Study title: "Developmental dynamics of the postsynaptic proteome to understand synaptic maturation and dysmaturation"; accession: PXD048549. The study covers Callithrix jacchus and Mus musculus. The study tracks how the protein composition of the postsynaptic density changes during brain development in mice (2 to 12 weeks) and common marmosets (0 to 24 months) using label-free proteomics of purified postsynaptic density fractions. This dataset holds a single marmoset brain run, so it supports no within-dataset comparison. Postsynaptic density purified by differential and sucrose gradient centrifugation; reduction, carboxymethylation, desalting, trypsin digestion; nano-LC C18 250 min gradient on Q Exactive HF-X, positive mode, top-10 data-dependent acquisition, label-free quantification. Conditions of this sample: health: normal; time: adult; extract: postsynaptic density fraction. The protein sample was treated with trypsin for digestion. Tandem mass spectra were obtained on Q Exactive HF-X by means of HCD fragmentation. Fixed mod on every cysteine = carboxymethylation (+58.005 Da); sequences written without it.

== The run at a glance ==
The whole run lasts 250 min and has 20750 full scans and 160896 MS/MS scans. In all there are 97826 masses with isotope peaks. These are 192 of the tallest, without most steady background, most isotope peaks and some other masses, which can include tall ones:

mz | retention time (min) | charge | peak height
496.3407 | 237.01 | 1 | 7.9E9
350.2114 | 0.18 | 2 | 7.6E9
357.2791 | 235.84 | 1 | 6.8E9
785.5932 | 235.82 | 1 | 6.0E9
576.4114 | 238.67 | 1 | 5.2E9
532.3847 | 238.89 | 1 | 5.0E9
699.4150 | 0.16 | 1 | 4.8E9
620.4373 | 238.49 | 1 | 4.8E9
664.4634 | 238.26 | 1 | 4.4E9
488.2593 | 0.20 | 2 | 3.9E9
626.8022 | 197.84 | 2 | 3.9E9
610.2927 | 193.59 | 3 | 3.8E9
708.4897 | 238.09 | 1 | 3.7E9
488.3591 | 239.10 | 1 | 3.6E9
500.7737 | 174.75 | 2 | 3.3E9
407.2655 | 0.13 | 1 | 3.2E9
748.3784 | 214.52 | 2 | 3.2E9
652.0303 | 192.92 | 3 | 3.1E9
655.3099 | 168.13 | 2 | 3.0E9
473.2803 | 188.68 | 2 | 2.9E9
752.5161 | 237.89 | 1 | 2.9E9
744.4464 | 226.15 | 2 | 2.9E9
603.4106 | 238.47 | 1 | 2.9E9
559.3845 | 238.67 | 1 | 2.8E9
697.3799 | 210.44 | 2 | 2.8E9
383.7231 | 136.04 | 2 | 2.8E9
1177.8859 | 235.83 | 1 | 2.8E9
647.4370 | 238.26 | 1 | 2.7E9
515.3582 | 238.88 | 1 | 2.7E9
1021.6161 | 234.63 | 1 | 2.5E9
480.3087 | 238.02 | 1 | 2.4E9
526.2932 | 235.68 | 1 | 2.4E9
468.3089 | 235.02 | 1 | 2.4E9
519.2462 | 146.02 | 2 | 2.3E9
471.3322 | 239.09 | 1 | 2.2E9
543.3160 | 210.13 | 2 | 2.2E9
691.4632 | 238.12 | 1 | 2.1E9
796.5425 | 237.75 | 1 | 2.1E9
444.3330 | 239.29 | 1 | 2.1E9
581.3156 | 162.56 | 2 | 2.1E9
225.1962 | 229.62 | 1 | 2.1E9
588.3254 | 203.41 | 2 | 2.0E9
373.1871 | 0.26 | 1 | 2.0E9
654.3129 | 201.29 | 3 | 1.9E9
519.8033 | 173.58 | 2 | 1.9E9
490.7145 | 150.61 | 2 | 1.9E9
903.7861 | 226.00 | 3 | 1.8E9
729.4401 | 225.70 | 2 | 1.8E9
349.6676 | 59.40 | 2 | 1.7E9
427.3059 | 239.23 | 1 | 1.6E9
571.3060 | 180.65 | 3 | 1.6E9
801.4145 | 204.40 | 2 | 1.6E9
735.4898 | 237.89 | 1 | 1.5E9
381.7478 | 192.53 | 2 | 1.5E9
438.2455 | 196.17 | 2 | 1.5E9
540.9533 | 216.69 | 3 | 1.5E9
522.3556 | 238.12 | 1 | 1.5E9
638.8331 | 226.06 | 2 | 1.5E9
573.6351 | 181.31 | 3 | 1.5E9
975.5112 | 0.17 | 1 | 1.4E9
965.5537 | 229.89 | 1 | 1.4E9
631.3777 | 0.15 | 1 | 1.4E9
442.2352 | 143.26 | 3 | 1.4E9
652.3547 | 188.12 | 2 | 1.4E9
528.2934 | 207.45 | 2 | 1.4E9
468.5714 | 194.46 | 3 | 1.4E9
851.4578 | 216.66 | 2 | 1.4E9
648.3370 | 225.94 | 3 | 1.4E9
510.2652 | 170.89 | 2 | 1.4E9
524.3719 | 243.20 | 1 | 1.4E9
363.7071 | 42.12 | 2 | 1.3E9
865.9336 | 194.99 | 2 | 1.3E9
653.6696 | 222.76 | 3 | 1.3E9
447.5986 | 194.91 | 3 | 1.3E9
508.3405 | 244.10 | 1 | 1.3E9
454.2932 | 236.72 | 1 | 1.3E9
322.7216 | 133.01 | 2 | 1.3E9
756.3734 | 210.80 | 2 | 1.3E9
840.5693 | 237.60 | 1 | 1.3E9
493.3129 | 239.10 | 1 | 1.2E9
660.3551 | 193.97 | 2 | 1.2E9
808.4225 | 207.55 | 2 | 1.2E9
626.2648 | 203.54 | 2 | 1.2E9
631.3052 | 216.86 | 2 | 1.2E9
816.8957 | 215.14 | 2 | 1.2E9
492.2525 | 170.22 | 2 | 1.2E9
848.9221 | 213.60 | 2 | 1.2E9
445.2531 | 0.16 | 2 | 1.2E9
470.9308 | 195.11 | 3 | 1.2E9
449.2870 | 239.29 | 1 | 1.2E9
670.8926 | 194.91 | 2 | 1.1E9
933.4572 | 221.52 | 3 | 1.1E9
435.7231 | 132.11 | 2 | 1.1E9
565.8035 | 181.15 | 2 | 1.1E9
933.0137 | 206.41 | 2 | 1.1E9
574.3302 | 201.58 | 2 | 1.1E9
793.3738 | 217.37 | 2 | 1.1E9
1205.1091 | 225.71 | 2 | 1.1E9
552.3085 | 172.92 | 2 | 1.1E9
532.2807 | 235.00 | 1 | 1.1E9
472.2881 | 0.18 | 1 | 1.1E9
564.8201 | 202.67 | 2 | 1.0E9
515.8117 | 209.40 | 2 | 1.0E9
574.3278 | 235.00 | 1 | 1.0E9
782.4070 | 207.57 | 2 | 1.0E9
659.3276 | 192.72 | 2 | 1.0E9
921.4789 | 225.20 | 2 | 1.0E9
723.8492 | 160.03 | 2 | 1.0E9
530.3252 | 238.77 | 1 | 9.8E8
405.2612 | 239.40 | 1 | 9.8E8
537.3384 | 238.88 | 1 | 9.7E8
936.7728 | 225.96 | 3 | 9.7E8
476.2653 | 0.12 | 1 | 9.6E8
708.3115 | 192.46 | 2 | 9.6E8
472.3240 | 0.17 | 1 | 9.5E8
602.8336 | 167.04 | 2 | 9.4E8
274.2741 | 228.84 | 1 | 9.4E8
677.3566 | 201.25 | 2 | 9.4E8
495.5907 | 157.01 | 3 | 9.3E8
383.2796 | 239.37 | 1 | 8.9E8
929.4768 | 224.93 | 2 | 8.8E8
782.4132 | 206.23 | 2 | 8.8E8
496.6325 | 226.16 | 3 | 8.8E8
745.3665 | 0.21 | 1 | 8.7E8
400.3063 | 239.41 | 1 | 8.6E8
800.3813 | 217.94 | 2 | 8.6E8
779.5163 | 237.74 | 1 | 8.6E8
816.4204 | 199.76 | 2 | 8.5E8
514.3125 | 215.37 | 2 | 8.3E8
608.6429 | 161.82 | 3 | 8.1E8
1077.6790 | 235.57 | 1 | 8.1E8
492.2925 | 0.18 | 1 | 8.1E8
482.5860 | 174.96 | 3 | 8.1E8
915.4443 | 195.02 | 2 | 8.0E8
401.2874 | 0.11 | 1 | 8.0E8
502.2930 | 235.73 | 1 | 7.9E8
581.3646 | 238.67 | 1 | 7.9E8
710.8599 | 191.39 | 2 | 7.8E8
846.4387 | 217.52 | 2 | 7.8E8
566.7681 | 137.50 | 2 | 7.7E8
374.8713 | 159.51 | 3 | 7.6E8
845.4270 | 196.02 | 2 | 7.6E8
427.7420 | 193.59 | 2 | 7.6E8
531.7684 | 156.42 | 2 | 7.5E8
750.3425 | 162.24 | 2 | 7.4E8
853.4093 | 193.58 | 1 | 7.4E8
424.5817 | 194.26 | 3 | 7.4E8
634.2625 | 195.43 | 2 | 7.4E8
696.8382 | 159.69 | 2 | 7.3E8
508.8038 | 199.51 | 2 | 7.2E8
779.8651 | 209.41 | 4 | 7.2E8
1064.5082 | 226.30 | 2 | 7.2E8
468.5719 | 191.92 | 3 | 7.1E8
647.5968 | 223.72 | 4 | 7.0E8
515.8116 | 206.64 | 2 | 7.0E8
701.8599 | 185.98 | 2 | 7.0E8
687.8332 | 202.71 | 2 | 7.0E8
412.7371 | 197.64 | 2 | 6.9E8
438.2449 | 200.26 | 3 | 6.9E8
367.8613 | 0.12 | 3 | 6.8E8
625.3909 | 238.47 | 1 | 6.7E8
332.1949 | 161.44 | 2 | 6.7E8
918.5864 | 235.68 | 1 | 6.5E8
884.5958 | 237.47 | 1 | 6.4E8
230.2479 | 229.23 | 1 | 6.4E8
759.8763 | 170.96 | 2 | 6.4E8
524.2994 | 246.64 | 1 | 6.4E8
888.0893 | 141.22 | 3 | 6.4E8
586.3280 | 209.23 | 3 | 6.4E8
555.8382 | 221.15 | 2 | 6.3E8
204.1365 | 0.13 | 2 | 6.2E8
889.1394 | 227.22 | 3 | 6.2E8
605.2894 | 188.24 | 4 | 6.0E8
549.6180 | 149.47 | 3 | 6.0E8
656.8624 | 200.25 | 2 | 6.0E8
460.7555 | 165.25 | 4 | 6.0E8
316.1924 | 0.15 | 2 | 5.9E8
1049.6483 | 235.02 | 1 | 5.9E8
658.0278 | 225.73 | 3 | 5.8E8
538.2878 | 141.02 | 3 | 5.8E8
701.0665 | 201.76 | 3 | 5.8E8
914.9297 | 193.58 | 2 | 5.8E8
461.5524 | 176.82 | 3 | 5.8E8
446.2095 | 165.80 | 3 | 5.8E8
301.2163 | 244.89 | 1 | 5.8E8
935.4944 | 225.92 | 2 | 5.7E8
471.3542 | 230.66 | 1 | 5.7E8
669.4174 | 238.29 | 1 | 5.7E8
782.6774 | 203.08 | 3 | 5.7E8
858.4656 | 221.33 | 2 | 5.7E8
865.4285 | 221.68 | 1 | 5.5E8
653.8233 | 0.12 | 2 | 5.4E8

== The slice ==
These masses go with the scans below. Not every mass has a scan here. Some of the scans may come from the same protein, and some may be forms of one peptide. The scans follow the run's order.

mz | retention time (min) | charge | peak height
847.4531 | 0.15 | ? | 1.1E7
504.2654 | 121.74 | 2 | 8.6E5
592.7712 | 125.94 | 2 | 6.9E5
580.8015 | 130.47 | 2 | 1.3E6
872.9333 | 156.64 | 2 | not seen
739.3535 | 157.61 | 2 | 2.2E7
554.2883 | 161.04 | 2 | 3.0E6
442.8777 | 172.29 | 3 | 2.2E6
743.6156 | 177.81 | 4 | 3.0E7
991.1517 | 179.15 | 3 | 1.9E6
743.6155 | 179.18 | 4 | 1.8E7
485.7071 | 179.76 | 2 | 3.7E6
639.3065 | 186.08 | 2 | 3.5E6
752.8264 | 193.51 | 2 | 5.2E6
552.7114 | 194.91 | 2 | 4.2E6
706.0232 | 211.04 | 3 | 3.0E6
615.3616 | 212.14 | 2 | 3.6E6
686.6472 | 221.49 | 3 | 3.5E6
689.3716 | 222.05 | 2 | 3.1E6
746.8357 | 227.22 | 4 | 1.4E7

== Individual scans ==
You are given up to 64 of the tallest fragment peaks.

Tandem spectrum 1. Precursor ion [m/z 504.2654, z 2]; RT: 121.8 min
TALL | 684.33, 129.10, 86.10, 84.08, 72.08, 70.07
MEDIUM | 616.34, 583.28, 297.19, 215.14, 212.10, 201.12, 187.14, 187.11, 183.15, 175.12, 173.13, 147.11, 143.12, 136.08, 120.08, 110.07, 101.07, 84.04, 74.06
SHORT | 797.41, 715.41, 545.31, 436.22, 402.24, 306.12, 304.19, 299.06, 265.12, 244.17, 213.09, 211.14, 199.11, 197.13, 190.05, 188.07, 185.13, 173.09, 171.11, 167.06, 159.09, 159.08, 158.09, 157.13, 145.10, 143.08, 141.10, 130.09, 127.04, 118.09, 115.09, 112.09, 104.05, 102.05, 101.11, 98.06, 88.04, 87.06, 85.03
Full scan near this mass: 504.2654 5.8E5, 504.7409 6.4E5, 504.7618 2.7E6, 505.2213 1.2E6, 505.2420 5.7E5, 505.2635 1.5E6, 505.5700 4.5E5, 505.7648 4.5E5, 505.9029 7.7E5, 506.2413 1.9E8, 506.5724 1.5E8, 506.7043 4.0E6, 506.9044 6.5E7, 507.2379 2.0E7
Peak identities: 175.12 (y1 +R), 545.31 (y4 +QLE), 616.34 (y5 +A), 715.41 (y6 +V), 158.09 (y1-NH3), 102.05 (a1), 265.12 (a2), 72.08 (imm. V), 84.04 (imm. E-H2O), 86.10 (imm. L/I), 101.07 (imm. Q), 112.09 (imm. R-NH3), 136.08 (imm. Y)
First choice: EYVAQLER [40%]
Protein: Coiled-coil and C2 domain-containing protein 1A (CC2D1A, F7A869), if the peptide is right
Likely also present: GGPITFSSSR [z=2] - 212.10 (b3), 436.22 (y4), 583.28 (y5), 684.33 (y6)

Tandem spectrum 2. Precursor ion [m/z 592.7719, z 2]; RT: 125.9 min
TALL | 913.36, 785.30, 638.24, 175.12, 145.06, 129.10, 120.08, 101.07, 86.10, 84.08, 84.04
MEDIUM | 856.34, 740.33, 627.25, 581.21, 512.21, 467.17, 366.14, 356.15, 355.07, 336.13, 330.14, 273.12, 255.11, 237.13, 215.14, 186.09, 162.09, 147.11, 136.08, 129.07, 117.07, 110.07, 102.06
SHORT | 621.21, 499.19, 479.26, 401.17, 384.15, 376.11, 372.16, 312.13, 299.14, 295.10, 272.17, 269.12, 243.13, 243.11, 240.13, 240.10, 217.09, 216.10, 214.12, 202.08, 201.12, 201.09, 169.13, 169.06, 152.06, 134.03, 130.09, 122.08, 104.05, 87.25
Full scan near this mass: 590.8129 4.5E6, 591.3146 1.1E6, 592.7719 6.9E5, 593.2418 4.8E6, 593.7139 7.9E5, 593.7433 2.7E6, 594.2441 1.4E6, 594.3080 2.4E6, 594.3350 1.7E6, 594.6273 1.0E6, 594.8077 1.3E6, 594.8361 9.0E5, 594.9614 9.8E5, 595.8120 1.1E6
Peak identities: 175.12 (y1 +R), 499.19 (y3 +CY), 627.25 (y4 +Q), 740.33 (y5 +I), 145.06 (b2 +GS), 117.07 (a2), 84.04 (imm. Q-NH3), 86.10 (imm. L/I), 101.07 (imm. Q), 136.08 (imm. Y)
First choice: GSSNVIQCYR [98%]
Protein: Actin binding LIM protein family member 3 (ABLIM3, A0A2R8MNR3)

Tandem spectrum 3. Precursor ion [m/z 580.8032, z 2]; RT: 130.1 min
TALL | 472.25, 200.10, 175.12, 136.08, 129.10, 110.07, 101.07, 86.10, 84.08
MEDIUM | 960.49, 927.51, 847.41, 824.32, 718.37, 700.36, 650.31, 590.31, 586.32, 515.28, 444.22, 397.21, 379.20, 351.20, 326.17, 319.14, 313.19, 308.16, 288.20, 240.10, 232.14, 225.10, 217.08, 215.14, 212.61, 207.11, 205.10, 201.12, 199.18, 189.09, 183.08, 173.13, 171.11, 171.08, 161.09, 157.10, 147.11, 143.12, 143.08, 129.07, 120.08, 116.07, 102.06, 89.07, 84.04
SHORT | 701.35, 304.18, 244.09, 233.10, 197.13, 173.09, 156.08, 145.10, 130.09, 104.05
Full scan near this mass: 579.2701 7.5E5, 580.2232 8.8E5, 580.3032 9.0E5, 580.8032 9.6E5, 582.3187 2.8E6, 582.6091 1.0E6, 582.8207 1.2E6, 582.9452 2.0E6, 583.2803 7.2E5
Peak identities: 175.12 (y1 +R), 288.20 (y2 +I), 590.31 (y6), 718.37 (y7 +Q), 847.41 (y8 +E), 960.49 (y9 +L), 200.10 (b2 +AQ), 313.19 (b3 +L), 701.35 (y7-NH3), 183.08 (b2-NH3), 84.04 (imm. E-H2O), 86.10 (imm. L/I), 101.07 (imm. Q), 102.06 (imm. E), 104.05 (imm. M)
First choice: AQLEQGGMGIR isolated at M+1 [99%]
Protein: Coiled-coil and C2 domain-containing protein 1A (CC2D1A, F7A869)

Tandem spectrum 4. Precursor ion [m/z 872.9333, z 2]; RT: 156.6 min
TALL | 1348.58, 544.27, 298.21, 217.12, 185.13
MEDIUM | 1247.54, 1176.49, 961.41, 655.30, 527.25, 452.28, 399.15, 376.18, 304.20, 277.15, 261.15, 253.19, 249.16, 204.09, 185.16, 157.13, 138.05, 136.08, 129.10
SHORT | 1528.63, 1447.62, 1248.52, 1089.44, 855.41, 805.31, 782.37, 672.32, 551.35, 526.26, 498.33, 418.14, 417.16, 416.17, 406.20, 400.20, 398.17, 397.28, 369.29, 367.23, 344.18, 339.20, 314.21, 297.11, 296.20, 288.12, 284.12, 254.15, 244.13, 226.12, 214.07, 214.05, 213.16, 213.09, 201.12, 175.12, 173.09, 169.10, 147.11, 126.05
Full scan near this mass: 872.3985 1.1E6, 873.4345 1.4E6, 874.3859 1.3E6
Peak identities: 147.11 (y1 +K), 261.15 (y2 +N), 376.18 (y3 +D), 544.27 (y5 +PA), 672.32 (y6 +Q), 961.41 (y8 +CQ), 1176.49 (y10 +SQ), 1247.54 (y11 +A), 1348.58 (y12 +T), 185.13 (b2 +AL), 298.21 (b3 +L), 397.28 (b4 +V), 498.33 (b5 +T), 129.10 (y1-H2O), 244.13 (y2-NH3), 526.26 (y5-H2O), 527.25 (y5-NH3), 655.30 (y6-NH3), 782.37 (y7-H2O), 551.35 (b6-H2O), 157.13 (a2), 369.29 (a4), 169.10 (internal PA), 173.09 (internal TA), 185.16 (internal LV-CO), 201.12 (internal VT), 213.16 (internal LV), 226.12 (internal QP), 284.12 (internal PAD), 296.20 (internal LVT-H2O), 314.21 (internal LVT), 398.17 (internal PADN), 418.14 (internal QCQ)
First choice: ALLVTASQCQQPADNK [99%]
Protein: Adenylyl cyclase-associated protein (CAP1, U3FQ39)

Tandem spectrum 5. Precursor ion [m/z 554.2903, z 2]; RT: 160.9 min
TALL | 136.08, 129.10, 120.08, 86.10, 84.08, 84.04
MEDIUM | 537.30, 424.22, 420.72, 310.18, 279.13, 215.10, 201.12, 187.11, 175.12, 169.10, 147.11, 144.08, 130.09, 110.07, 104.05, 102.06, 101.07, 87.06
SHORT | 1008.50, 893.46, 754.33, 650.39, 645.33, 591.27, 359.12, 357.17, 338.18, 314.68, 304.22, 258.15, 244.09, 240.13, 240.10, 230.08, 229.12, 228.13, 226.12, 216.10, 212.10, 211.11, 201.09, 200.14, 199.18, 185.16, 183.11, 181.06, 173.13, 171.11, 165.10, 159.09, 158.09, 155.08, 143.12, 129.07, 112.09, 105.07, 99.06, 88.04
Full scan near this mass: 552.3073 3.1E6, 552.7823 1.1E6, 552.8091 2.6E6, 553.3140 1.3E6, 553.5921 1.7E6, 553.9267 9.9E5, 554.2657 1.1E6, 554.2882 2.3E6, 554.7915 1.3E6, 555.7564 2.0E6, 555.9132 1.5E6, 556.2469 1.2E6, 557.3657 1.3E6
Peak identities: 147.11 (y1 +K), 310.18 (y2 +Y), 424.22 (y3 +N), 537.30 (y4 +L), 650.39 (y5 +I), 1008.50 (y8 +DNE), 215.10 (b2 +VD), 129.10 (y1-H2O), 130.09 (y1-NH3), 187.11 (a2), 357.17 (internal NEI), 359.12 (internal DNE), 84.04 (imm. E-H2O), 84.08 (imm. K-NH3), 86.10 (imm. L/I), 87.06 (imm. N), 88.04 (imm. D), 102.06 (imm. E), 136.08 (imm. Y)
First choice: VDNEILNYK [99%]
Protein: Actin binding LIM protein family member 3 (ABLIM3, A0A2R8MNR3)

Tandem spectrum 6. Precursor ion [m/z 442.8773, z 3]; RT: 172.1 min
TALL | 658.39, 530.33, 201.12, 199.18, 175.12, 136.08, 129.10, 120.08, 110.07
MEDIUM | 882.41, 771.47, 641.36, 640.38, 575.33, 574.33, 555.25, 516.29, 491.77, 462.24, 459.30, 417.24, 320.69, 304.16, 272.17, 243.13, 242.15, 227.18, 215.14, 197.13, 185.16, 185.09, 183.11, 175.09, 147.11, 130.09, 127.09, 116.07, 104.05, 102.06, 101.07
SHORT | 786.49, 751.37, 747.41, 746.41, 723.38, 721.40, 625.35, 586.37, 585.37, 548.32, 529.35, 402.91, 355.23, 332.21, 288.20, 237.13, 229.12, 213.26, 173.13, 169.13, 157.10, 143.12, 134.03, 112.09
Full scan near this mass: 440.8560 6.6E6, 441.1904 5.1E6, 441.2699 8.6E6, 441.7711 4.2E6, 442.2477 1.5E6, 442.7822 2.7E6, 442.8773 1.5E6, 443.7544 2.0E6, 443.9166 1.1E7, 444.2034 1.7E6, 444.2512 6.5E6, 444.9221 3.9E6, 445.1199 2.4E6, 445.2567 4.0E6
Peak identities: 175.12 (y1 +R), 459.30 (y4 +GVK), 574.33 (y5 +D), 721.40 (y6 +F), 882.41 (y7 +C), 243.13 (b2 +LE), 215.14 (a2), 102.06 (imm. E), 104.05 (imm. M), 112.09 (imm. R-NH3), 120.08 (imm. F)
First choice: LEAMCFDGVKR [85%]
Protein: Eukaryotic translation initiation factor 1A, X-chromosomal (Eif1ax, Q8BMJ3, Mus musculus)

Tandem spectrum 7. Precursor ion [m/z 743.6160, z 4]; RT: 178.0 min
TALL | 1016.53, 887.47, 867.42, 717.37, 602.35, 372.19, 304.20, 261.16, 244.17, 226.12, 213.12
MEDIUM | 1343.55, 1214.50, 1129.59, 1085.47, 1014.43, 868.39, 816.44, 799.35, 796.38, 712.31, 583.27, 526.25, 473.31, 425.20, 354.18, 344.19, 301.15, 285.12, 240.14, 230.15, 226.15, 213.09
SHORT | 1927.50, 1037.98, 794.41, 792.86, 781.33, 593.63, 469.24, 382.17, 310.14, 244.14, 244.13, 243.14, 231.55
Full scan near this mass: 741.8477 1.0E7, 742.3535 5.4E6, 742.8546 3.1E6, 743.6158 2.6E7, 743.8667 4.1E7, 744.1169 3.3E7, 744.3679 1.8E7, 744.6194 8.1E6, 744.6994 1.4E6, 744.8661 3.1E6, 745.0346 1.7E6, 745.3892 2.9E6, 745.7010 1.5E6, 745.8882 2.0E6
Peak identities: 244.17 (y2 +PK), 473.31 (y4 +TK), 602.35 (y5 +E), 717.37 (y6 +D), 816.44 (y7 +V), 887.47 (y8 +A), 1016.53 (y9 +E), 1129.59 (y10 +I), 867.42 (y24^3), 244.13 (b3 +ATA), 372.19 (b4 +Q), 469.24 (b5 +P), 796.38 (b8 +PTE), 226.15 (y2-H2O), 226.12 (b3-H2O), 354.18 (b4-H2O), 344.19 (a4), 230.15 (internal TK), 301.15 (internal TAQ), 425.20 (internal PPTE), 526.25 (internal PPTET), 583.27 (internal PPTETG)
First choice: ATAQPPTETGESSQAEEKIEAVDETKPK [90%]
Protein: Neuromodulin (GAP43, F6XZY9)

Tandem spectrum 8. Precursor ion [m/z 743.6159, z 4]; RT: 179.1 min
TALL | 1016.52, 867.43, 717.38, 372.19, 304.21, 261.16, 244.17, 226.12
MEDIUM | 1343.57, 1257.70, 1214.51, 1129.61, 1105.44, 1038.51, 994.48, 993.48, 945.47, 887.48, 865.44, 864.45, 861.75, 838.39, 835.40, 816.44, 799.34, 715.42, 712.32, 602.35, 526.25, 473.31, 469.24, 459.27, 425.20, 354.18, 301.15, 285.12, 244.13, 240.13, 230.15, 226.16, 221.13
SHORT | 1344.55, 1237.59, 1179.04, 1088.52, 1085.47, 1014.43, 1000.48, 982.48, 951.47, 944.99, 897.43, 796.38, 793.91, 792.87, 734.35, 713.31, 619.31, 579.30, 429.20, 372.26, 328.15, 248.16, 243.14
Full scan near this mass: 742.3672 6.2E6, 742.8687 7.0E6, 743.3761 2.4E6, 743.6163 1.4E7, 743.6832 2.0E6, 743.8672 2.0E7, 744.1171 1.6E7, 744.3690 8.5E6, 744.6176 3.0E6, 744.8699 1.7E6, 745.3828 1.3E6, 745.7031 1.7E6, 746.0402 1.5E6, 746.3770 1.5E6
The same precursor as scan 7. Recurring here: that scan's y4, y5, y6, y7, y8, y9, y10 and y24^3.
Peak identities: 244.17 (y2 +PK), 372.26 (y3 +K), 473.31 (y4 +T), 602.35 (y5 +E), 717.38 (y6 +D), 816.44 (y7 +V), 887.48 (y8 +A), 1016.52 (y9 +E), 1129.61 (y10 +I), 1257.70 (y11 +K), 793.91 (y14^2 +AEE), 944.99 (y17^2 +SSQ), 1088.52 (y20^2 +TGE), 867.43 (y24^3), 244.13 (b3 +ATA), 372.19 (b4 +Q), 469.24 (b5 +P), 796.38 (b8 +PTE), 897.43 (b9 +T), 226.16 (y2-H2O), 226.12 (b3-H2O), 354.18 (b4-H2O), 230.15 (internal TK), 301.15 (internal TAQ), 328.15 (internal PTE), 425.20 (internal PPTE), 429.20 (internal PTET)
First choice: ATAQPPTETGESSQAEEKIEAVDETKPK [99%]
Protein: Neuromodulin (GAP43, F6XZY9)

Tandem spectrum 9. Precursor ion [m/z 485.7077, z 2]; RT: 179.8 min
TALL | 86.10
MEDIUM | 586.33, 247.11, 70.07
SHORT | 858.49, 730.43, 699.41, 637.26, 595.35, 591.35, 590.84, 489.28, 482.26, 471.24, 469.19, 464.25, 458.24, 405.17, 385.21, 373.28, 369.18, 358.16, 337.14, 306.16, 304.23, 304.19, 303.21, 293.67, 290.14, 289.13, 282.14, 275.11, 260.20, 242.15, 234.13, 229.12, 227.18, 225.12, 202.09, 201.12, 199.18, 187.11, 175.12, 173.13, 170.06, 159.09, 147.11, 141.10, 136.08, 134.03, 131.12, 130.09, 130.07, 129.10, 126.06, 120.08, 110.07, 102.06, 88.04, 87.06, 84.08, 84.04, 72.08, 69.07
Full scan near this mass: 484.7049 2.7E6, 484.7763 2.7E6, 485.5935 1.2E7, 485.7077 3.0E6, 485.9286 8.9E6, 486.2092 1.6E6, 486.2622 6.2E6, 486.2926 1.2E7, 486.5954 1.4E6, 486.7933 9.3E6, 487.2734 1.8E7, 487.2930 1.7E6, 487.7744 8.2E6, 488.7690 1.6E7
Peak identities: 175.12 (y1 +R), 290.14 (y2 +D), 405.17 (y3 +D), 637.26 (y5 +TM), 306.16 (a2), 88.04 (imm. D), 120.08 (imm. F), 159.09 (imm. W)
First choice: WFTMDDR [90%]
Protein: ArfGAP with dual PH domains 1 (ADAP1, A0A8J8YRD4)

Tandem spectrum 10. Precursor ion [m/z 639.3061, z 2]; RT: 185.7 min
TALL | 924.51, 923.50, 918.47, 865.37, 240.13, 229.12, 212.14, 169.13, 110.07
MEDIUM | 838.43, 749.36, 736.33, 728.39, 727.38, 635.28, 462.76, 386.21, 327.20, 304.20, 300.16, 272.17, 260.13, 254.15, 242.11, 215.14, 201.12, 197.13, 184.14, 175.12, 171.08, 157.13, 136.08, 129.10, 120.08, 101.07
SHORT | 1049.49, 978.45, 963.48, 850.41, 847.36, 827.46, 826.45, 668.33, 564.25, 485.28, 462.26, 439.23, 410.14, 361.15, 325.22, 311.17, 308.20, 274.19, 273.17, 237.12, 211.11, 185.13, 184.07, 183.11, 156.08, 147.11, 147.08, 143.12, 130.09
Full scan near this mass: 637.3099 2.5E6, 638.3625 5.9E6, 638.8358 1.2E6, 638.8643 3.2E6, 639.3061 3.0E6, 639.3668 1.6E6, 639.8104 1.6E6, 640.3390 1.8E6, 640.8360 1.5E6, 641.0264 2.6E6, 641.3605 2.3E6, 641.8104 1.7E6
Peak identities: 175.12 (y1 +R), 274.19 (y2 +V), 564.25 (y4 +CE), 635.28 (y5 +A), 736.33 (y6 +T), 865.37 (y7 +E), 978.45 (y8 +L), 1049.49 (y9 +A), 229.12 (b2 +LD), 300.16 (b3 +A), 847.36 (y7-H2O), 211.11 (b2-H2O), 201.12 (a2)
First choice: LDALETACEVR [99%]
Protein: Coiled-coil and C2 domain-containing protein 1A (CC2D1A, F7A869)
Likely also present: AGAKPDQIGIITPYEGQR [z=3] - 668.33 (b7), 749.36 (y6), 838.43 (b9), 850.41 (y7), 963.48 (y8)

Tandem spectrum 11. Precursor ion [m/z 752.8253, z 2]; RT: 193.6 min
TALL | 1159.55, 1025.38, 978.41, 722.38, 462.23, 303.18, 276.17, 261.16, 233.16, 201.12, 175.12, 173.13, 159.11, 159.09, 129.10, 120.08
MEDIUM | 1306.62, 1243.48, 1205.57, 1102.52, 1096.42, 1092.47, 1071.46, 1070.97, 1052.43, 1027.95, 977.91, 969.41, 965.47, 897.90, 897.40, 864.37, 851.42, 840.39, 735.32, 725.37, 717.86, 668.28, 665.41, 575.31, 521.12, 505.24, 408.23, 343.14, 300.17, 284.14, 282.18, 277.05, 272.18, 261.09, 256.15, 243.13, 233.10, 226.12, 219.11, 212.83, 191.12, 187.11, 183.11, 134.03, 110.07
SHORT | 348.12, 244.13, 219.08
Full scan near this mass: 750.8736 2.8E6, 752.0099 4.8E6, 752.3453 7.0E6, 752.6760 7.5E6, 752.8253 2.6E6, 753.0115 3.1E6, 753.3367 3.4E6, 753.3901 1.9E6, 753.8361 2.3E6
Peak identities: 175.12 (y1 +R), 303.18 (y2 +Q), 505.24 (y4 +SD), 735.32 (y6 +TE), 864.37 (y7 +E), 1025.38 (y8 +C), 1096.42 (y9 +A), 1243.48 (y10 +F), 261.16 (b2 +FL), 408.23 (b3 +F), 233.16 (a2), 120.08 (imm. F)
First choice: FLFACETESDQR isolated at M+1 [99%]
Protein: ArfGAP with dual PH domains 1 (ADAP1, A0A8J8YRD4)

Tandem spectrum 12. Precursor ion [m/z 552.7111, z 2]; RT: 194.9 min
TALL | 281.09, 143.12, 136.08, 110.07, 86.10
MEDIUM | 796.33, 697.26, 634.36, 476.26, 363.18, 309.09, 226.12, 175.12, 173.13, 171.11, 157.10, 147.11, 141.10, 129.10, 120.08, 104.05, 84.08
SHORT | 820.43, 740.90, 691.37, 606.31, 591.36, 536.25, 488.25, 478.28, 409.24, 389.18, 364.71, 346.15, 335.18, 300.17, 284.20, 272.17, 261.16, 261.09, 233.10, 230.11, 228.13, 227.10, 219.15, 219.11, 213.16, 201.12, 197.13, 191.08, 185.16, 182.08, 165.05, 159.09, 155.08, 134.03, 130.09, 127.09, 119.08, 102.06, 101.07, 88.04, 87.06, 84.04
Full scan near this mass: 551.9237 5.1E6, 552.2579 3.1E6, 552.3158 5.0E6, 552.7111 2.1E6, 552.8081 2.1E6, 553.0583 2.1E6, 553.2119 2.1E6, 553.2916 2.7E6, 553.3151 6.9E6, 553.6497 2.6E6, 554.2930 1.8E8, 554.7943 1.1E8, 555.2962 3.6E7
Peak identities: 175.12 (y1 +R), 536.25 (y4 +SLC), 697.26 (y5 +C), 796.33 (y6 +V), 309.09 (b2 +CF), 134.03 (a1), 281.09 (a2), 86.10 (imm. L/I), 120.08 (imm. F)
First choice: CFVCSLCR [98%]
Protein: Actin binding LIM protein family member 3 (ABLIM3, A0A2R8MNR3)

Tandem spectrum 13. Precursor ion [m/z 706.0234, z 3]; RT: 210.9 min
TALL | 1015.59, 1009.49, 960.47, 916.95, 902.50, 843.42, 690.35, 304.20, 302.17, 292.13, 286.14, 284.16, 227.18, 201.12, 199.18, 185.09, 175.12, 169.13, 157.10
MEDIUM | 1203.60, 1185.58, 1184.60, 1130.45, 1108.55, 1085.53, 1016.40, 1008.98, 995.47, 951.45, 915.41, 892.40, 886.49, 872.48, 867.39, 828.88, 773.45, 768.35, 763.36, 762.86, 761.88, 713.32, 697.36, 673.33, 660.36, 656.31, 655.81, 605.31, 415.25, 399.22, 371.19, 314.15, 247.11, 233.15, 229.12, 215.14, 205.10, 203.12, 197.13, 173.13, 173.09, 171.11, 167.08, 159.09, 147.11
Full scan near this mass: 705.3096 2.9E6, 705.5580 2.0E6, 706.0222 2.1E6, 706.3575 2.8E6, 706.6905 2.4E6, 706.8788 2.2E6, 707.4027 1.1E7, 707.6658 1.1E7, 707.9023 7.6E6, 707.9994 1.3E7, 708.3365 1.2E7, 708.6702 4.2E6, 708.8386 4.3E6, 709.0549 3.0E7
Peak identities: 175.12 (y1 +R), 690.35 (y5), 892.40 (y7 +SD), 1203.60 (y10 +PTL), 761.88 (y12^2 +YR), 843.42 (y13^2 +Y), 916.95 (y14^2 +F), 960.47 (y15^2 +S), 1008.98 (y16^2 +P), 197.13 (b2 +VP), 284.16 (b3 +S), 673.33 (y5-NH3), 1185.58 (y10-H2O), 951.45 (y15-H2O^2), 169.13 (a2), 302.17 (internal TLS), 399.22 (internal PTLS), 1009.49 (y16^2 iso1)
First choice: VPSFYYRPTLSDCQLLR [99%]
Protein: ArfGAP with dual PH domains 1 (ADAP1, A0A8J8YRD4)

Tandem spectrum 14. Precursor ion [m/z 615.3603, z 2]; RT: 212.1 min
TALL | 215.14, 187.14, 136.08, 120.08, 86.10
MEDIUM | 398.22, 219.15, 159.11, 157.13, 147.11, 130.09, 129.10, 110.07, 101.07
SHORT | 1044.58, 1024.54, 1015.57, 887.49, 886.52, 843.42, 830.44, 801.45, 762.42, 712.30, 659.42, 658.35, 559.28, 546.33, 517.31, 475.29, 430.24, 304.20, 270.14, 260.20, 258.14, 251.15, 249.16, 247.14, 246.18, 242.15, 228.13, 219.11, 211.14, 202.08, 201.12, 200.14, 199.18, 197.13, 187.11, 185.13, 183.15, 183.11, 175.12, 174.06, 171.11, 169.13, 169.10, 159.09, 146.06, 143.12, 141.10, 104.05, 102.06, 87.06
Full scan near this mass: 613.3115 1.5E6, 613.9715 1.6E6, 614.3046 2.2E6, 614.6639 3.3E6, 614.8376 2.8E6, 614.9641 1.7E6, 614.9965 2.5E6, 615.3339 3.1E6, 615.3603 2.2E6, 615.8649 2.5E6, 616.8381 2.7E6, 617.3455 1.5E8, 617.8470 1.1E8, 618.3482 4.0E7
Peak identities: 147.11 (y1 +K), 475.29 (y4 +SIQ), 546.33 (y5 +A), 659.42 (y6 +L), 886.52 (y8 +NL), 1015.57 (y9 +E), 215.14 (b2 +TL), 129.10 (y1-H2O), 130.09 (y1-NH3), 258.14 (y2-NH3), 197.13 (b2-H2O), 187.14 (a2), 157.13 (internal LA-CO), 183.11 (internal SI-H2O), 185.13 (internal LA), 200.14 (internal NL-CO), 201.12 (internal SI), 228.13 (internal NL), 242.15 (internal IQ), 86.10 (imm. L/I), 87.06 (imm. N), 101.07 (imm. Q), 102.06 (imm. E)
First choice: TLENLLASIQK [99%]
Protein: Coiled-coil and C2 domain-containing protein 1A (CC2D1A, F7A869)

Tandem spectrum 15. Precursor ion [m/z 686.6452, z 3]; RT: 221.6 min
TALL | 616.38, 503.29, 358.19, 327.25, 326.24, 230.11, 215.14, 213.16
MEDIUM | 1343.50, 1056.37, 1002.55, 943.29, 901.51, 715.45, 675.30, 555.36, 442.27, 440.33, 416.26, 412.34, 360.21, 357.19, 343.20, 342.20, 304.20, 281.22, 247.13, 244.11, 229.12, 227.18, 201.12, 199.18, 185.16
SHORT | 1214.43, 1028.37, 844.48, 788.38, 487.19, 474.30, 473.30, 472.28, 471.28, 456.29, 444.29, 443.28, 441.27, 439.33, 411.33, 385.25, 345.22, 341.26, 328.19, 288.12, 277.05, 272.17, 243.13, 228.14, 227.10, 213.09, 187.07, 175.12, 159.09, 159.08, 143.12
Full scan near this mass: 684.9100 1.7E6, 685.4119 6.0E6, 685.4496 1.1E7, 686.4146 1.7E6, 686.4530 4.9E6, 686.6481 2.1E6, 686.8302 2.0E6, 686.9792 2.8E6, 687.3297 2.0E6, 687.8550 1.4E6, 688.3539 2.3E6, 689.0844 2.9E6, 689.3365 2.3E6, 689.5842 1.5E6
Peak identities: 175.12 (y1 +R), 345.22 (y3 +LG), 416.26 (y4 +A), 503.29 (y5 +S), 616.38 (y6 +I), 715.45 (y7 +V), 844.48 (y8 +E), 901.51 (y9 +G), 1002.55 (y10 +T), 277.05 (b2 +CD), 943.29 (b7), 1056.37 (b8 +I), 1343.50 (b11 +TGE), 1028.37 (a8)
First choice: CDSCRDFITGEVISALGR [99%]
Protein: Actin binding LIM protein family member 3 (ABLIM3, A0A2R8MNR3)

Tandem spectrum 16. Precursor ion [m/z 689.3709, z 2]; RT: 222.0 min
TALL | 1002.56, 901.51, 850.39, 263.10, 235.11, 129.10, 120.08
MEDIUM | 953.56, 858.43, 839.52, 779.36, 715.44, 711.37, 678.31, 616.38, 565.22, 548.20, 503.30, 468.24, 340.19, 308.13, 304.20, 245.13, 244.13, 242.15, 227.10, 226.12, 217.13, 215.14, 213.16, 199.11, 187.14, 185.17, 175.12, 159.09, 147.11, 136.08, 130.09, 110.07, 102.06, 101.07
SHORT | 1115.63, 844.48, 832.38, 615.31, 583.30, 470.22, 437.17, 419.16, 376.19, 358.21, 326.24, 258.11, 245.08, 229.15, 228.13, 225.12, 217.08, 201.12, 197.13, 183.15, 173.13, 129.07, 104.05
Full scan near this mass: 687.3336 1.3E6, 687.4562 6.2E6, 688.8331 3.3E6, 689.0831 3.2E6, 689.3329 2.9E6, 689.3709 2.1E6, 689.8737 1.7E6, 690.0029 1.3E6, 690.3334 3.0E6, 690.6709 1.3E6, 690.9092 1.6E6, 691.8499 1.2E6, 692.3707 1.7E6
Against scan 15, the neutral mass is about 680.19 Da lighter. Shared peaks include scan 15's y1, y5, y6, y7, y8, y9 and y10. Shifted by that mass: scan 15's b7 to 263.10 (b2 here), b8 to 376.19 (b3 here).
Peak identities: 175.12 (y1 +R), 503.30 (y5), 616.38 (y6 +I), 715.44 (y7 +V), 844.48 (y8 +E), 901.51 (y9 +G), 1002.56 (y10 +T), 1115.63 (y11 +I), 263.10 (b2 +DF), 376.19 (b3 +I), 235.11 (a2), 242.15 (internal ALG), 102.06 (imm. E), 120.08 (imm. F)
First choice: DFITGEVISALGR [99%]
Protein: Actin binding LIM protein family member 3 (ABLIM3, A0A2R8MNR3)

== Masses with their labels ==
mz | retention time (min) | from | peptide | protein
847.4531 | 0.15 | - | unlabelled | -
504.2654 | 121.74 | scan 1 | EYVAQLER (only a guess) | CC2D1A, if the peptide is right
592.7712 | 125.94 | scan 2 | GSSNVIQCYR | ABLIM3
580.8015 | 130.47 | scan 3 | AQLEQGGMGIR isolated at M+1 | CC2D1A
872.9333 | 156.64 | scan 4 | ALLVTASQCQQPADNK | CAP1
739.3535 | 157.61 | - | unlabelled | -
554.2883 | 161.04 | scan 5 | VDNEILNYK | ABLIM3
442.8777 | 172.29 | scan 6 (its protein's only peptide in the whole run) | LEAMCFDGVKR | Eif1ax (rests on one peptide)
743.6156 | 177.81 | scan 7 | ATAQPPTETGESSQAEEKIEAVDETKPK | GAP43
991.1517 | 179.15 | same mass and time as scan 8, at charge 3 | ATAQPPTETGESSQAEEKIEAVDETKPK | GAP43
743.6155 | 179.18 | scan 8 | ATAQPPTETGESSQAEEKIEAVDETKPK | GAP43
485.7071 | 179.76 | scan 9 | WFTMDDR | ADAP1
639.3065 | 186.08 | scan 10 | LDALETACEVR | CC2D1A
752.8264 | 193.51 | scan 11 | FLFACETESDQR isolated at M+1 | ADAP1
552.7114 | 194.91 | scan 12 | CFVCSLCR | ABLIM3
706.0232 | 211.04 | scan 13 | VPSFYYRPTLSDCQLLR | ADAP1
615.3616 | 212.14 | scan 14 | TLENLLASIQK | CC2D1A
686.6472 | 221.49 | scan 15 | CDSCRDFITGEVISALGR | ABLIM3
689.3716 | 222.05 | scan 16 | DFITGEVISALGR | ABLIM3
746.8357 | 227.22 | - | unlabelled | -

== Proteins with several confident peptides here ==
- Scans 2, 5, 12, 15 and 16: 5 peptides of Actin binding LIM protein family member 3 (ABLIM3, A0A2R8MNR3). These scans cover residues 34-43, 100-117, 123-130 and 317-325 of its 689 residues.
- Scans 3, 10 and 14: 3 peptides of Coiled-coil and C2 domain-containing protein 1A (CC2D1A, F7A869). These scans cover residues 166-176, 763-773 and 897-907 of its 1008 residues. Scan 1 may belong here too.
- Scans 9, 11 and 13: 3 peptides of ArfGAP with dual PH domains 1 (ADAP1, A0A8J8YRD4). These scans cover residues 196-212, 381-387 and 441-452 of its 481 residues.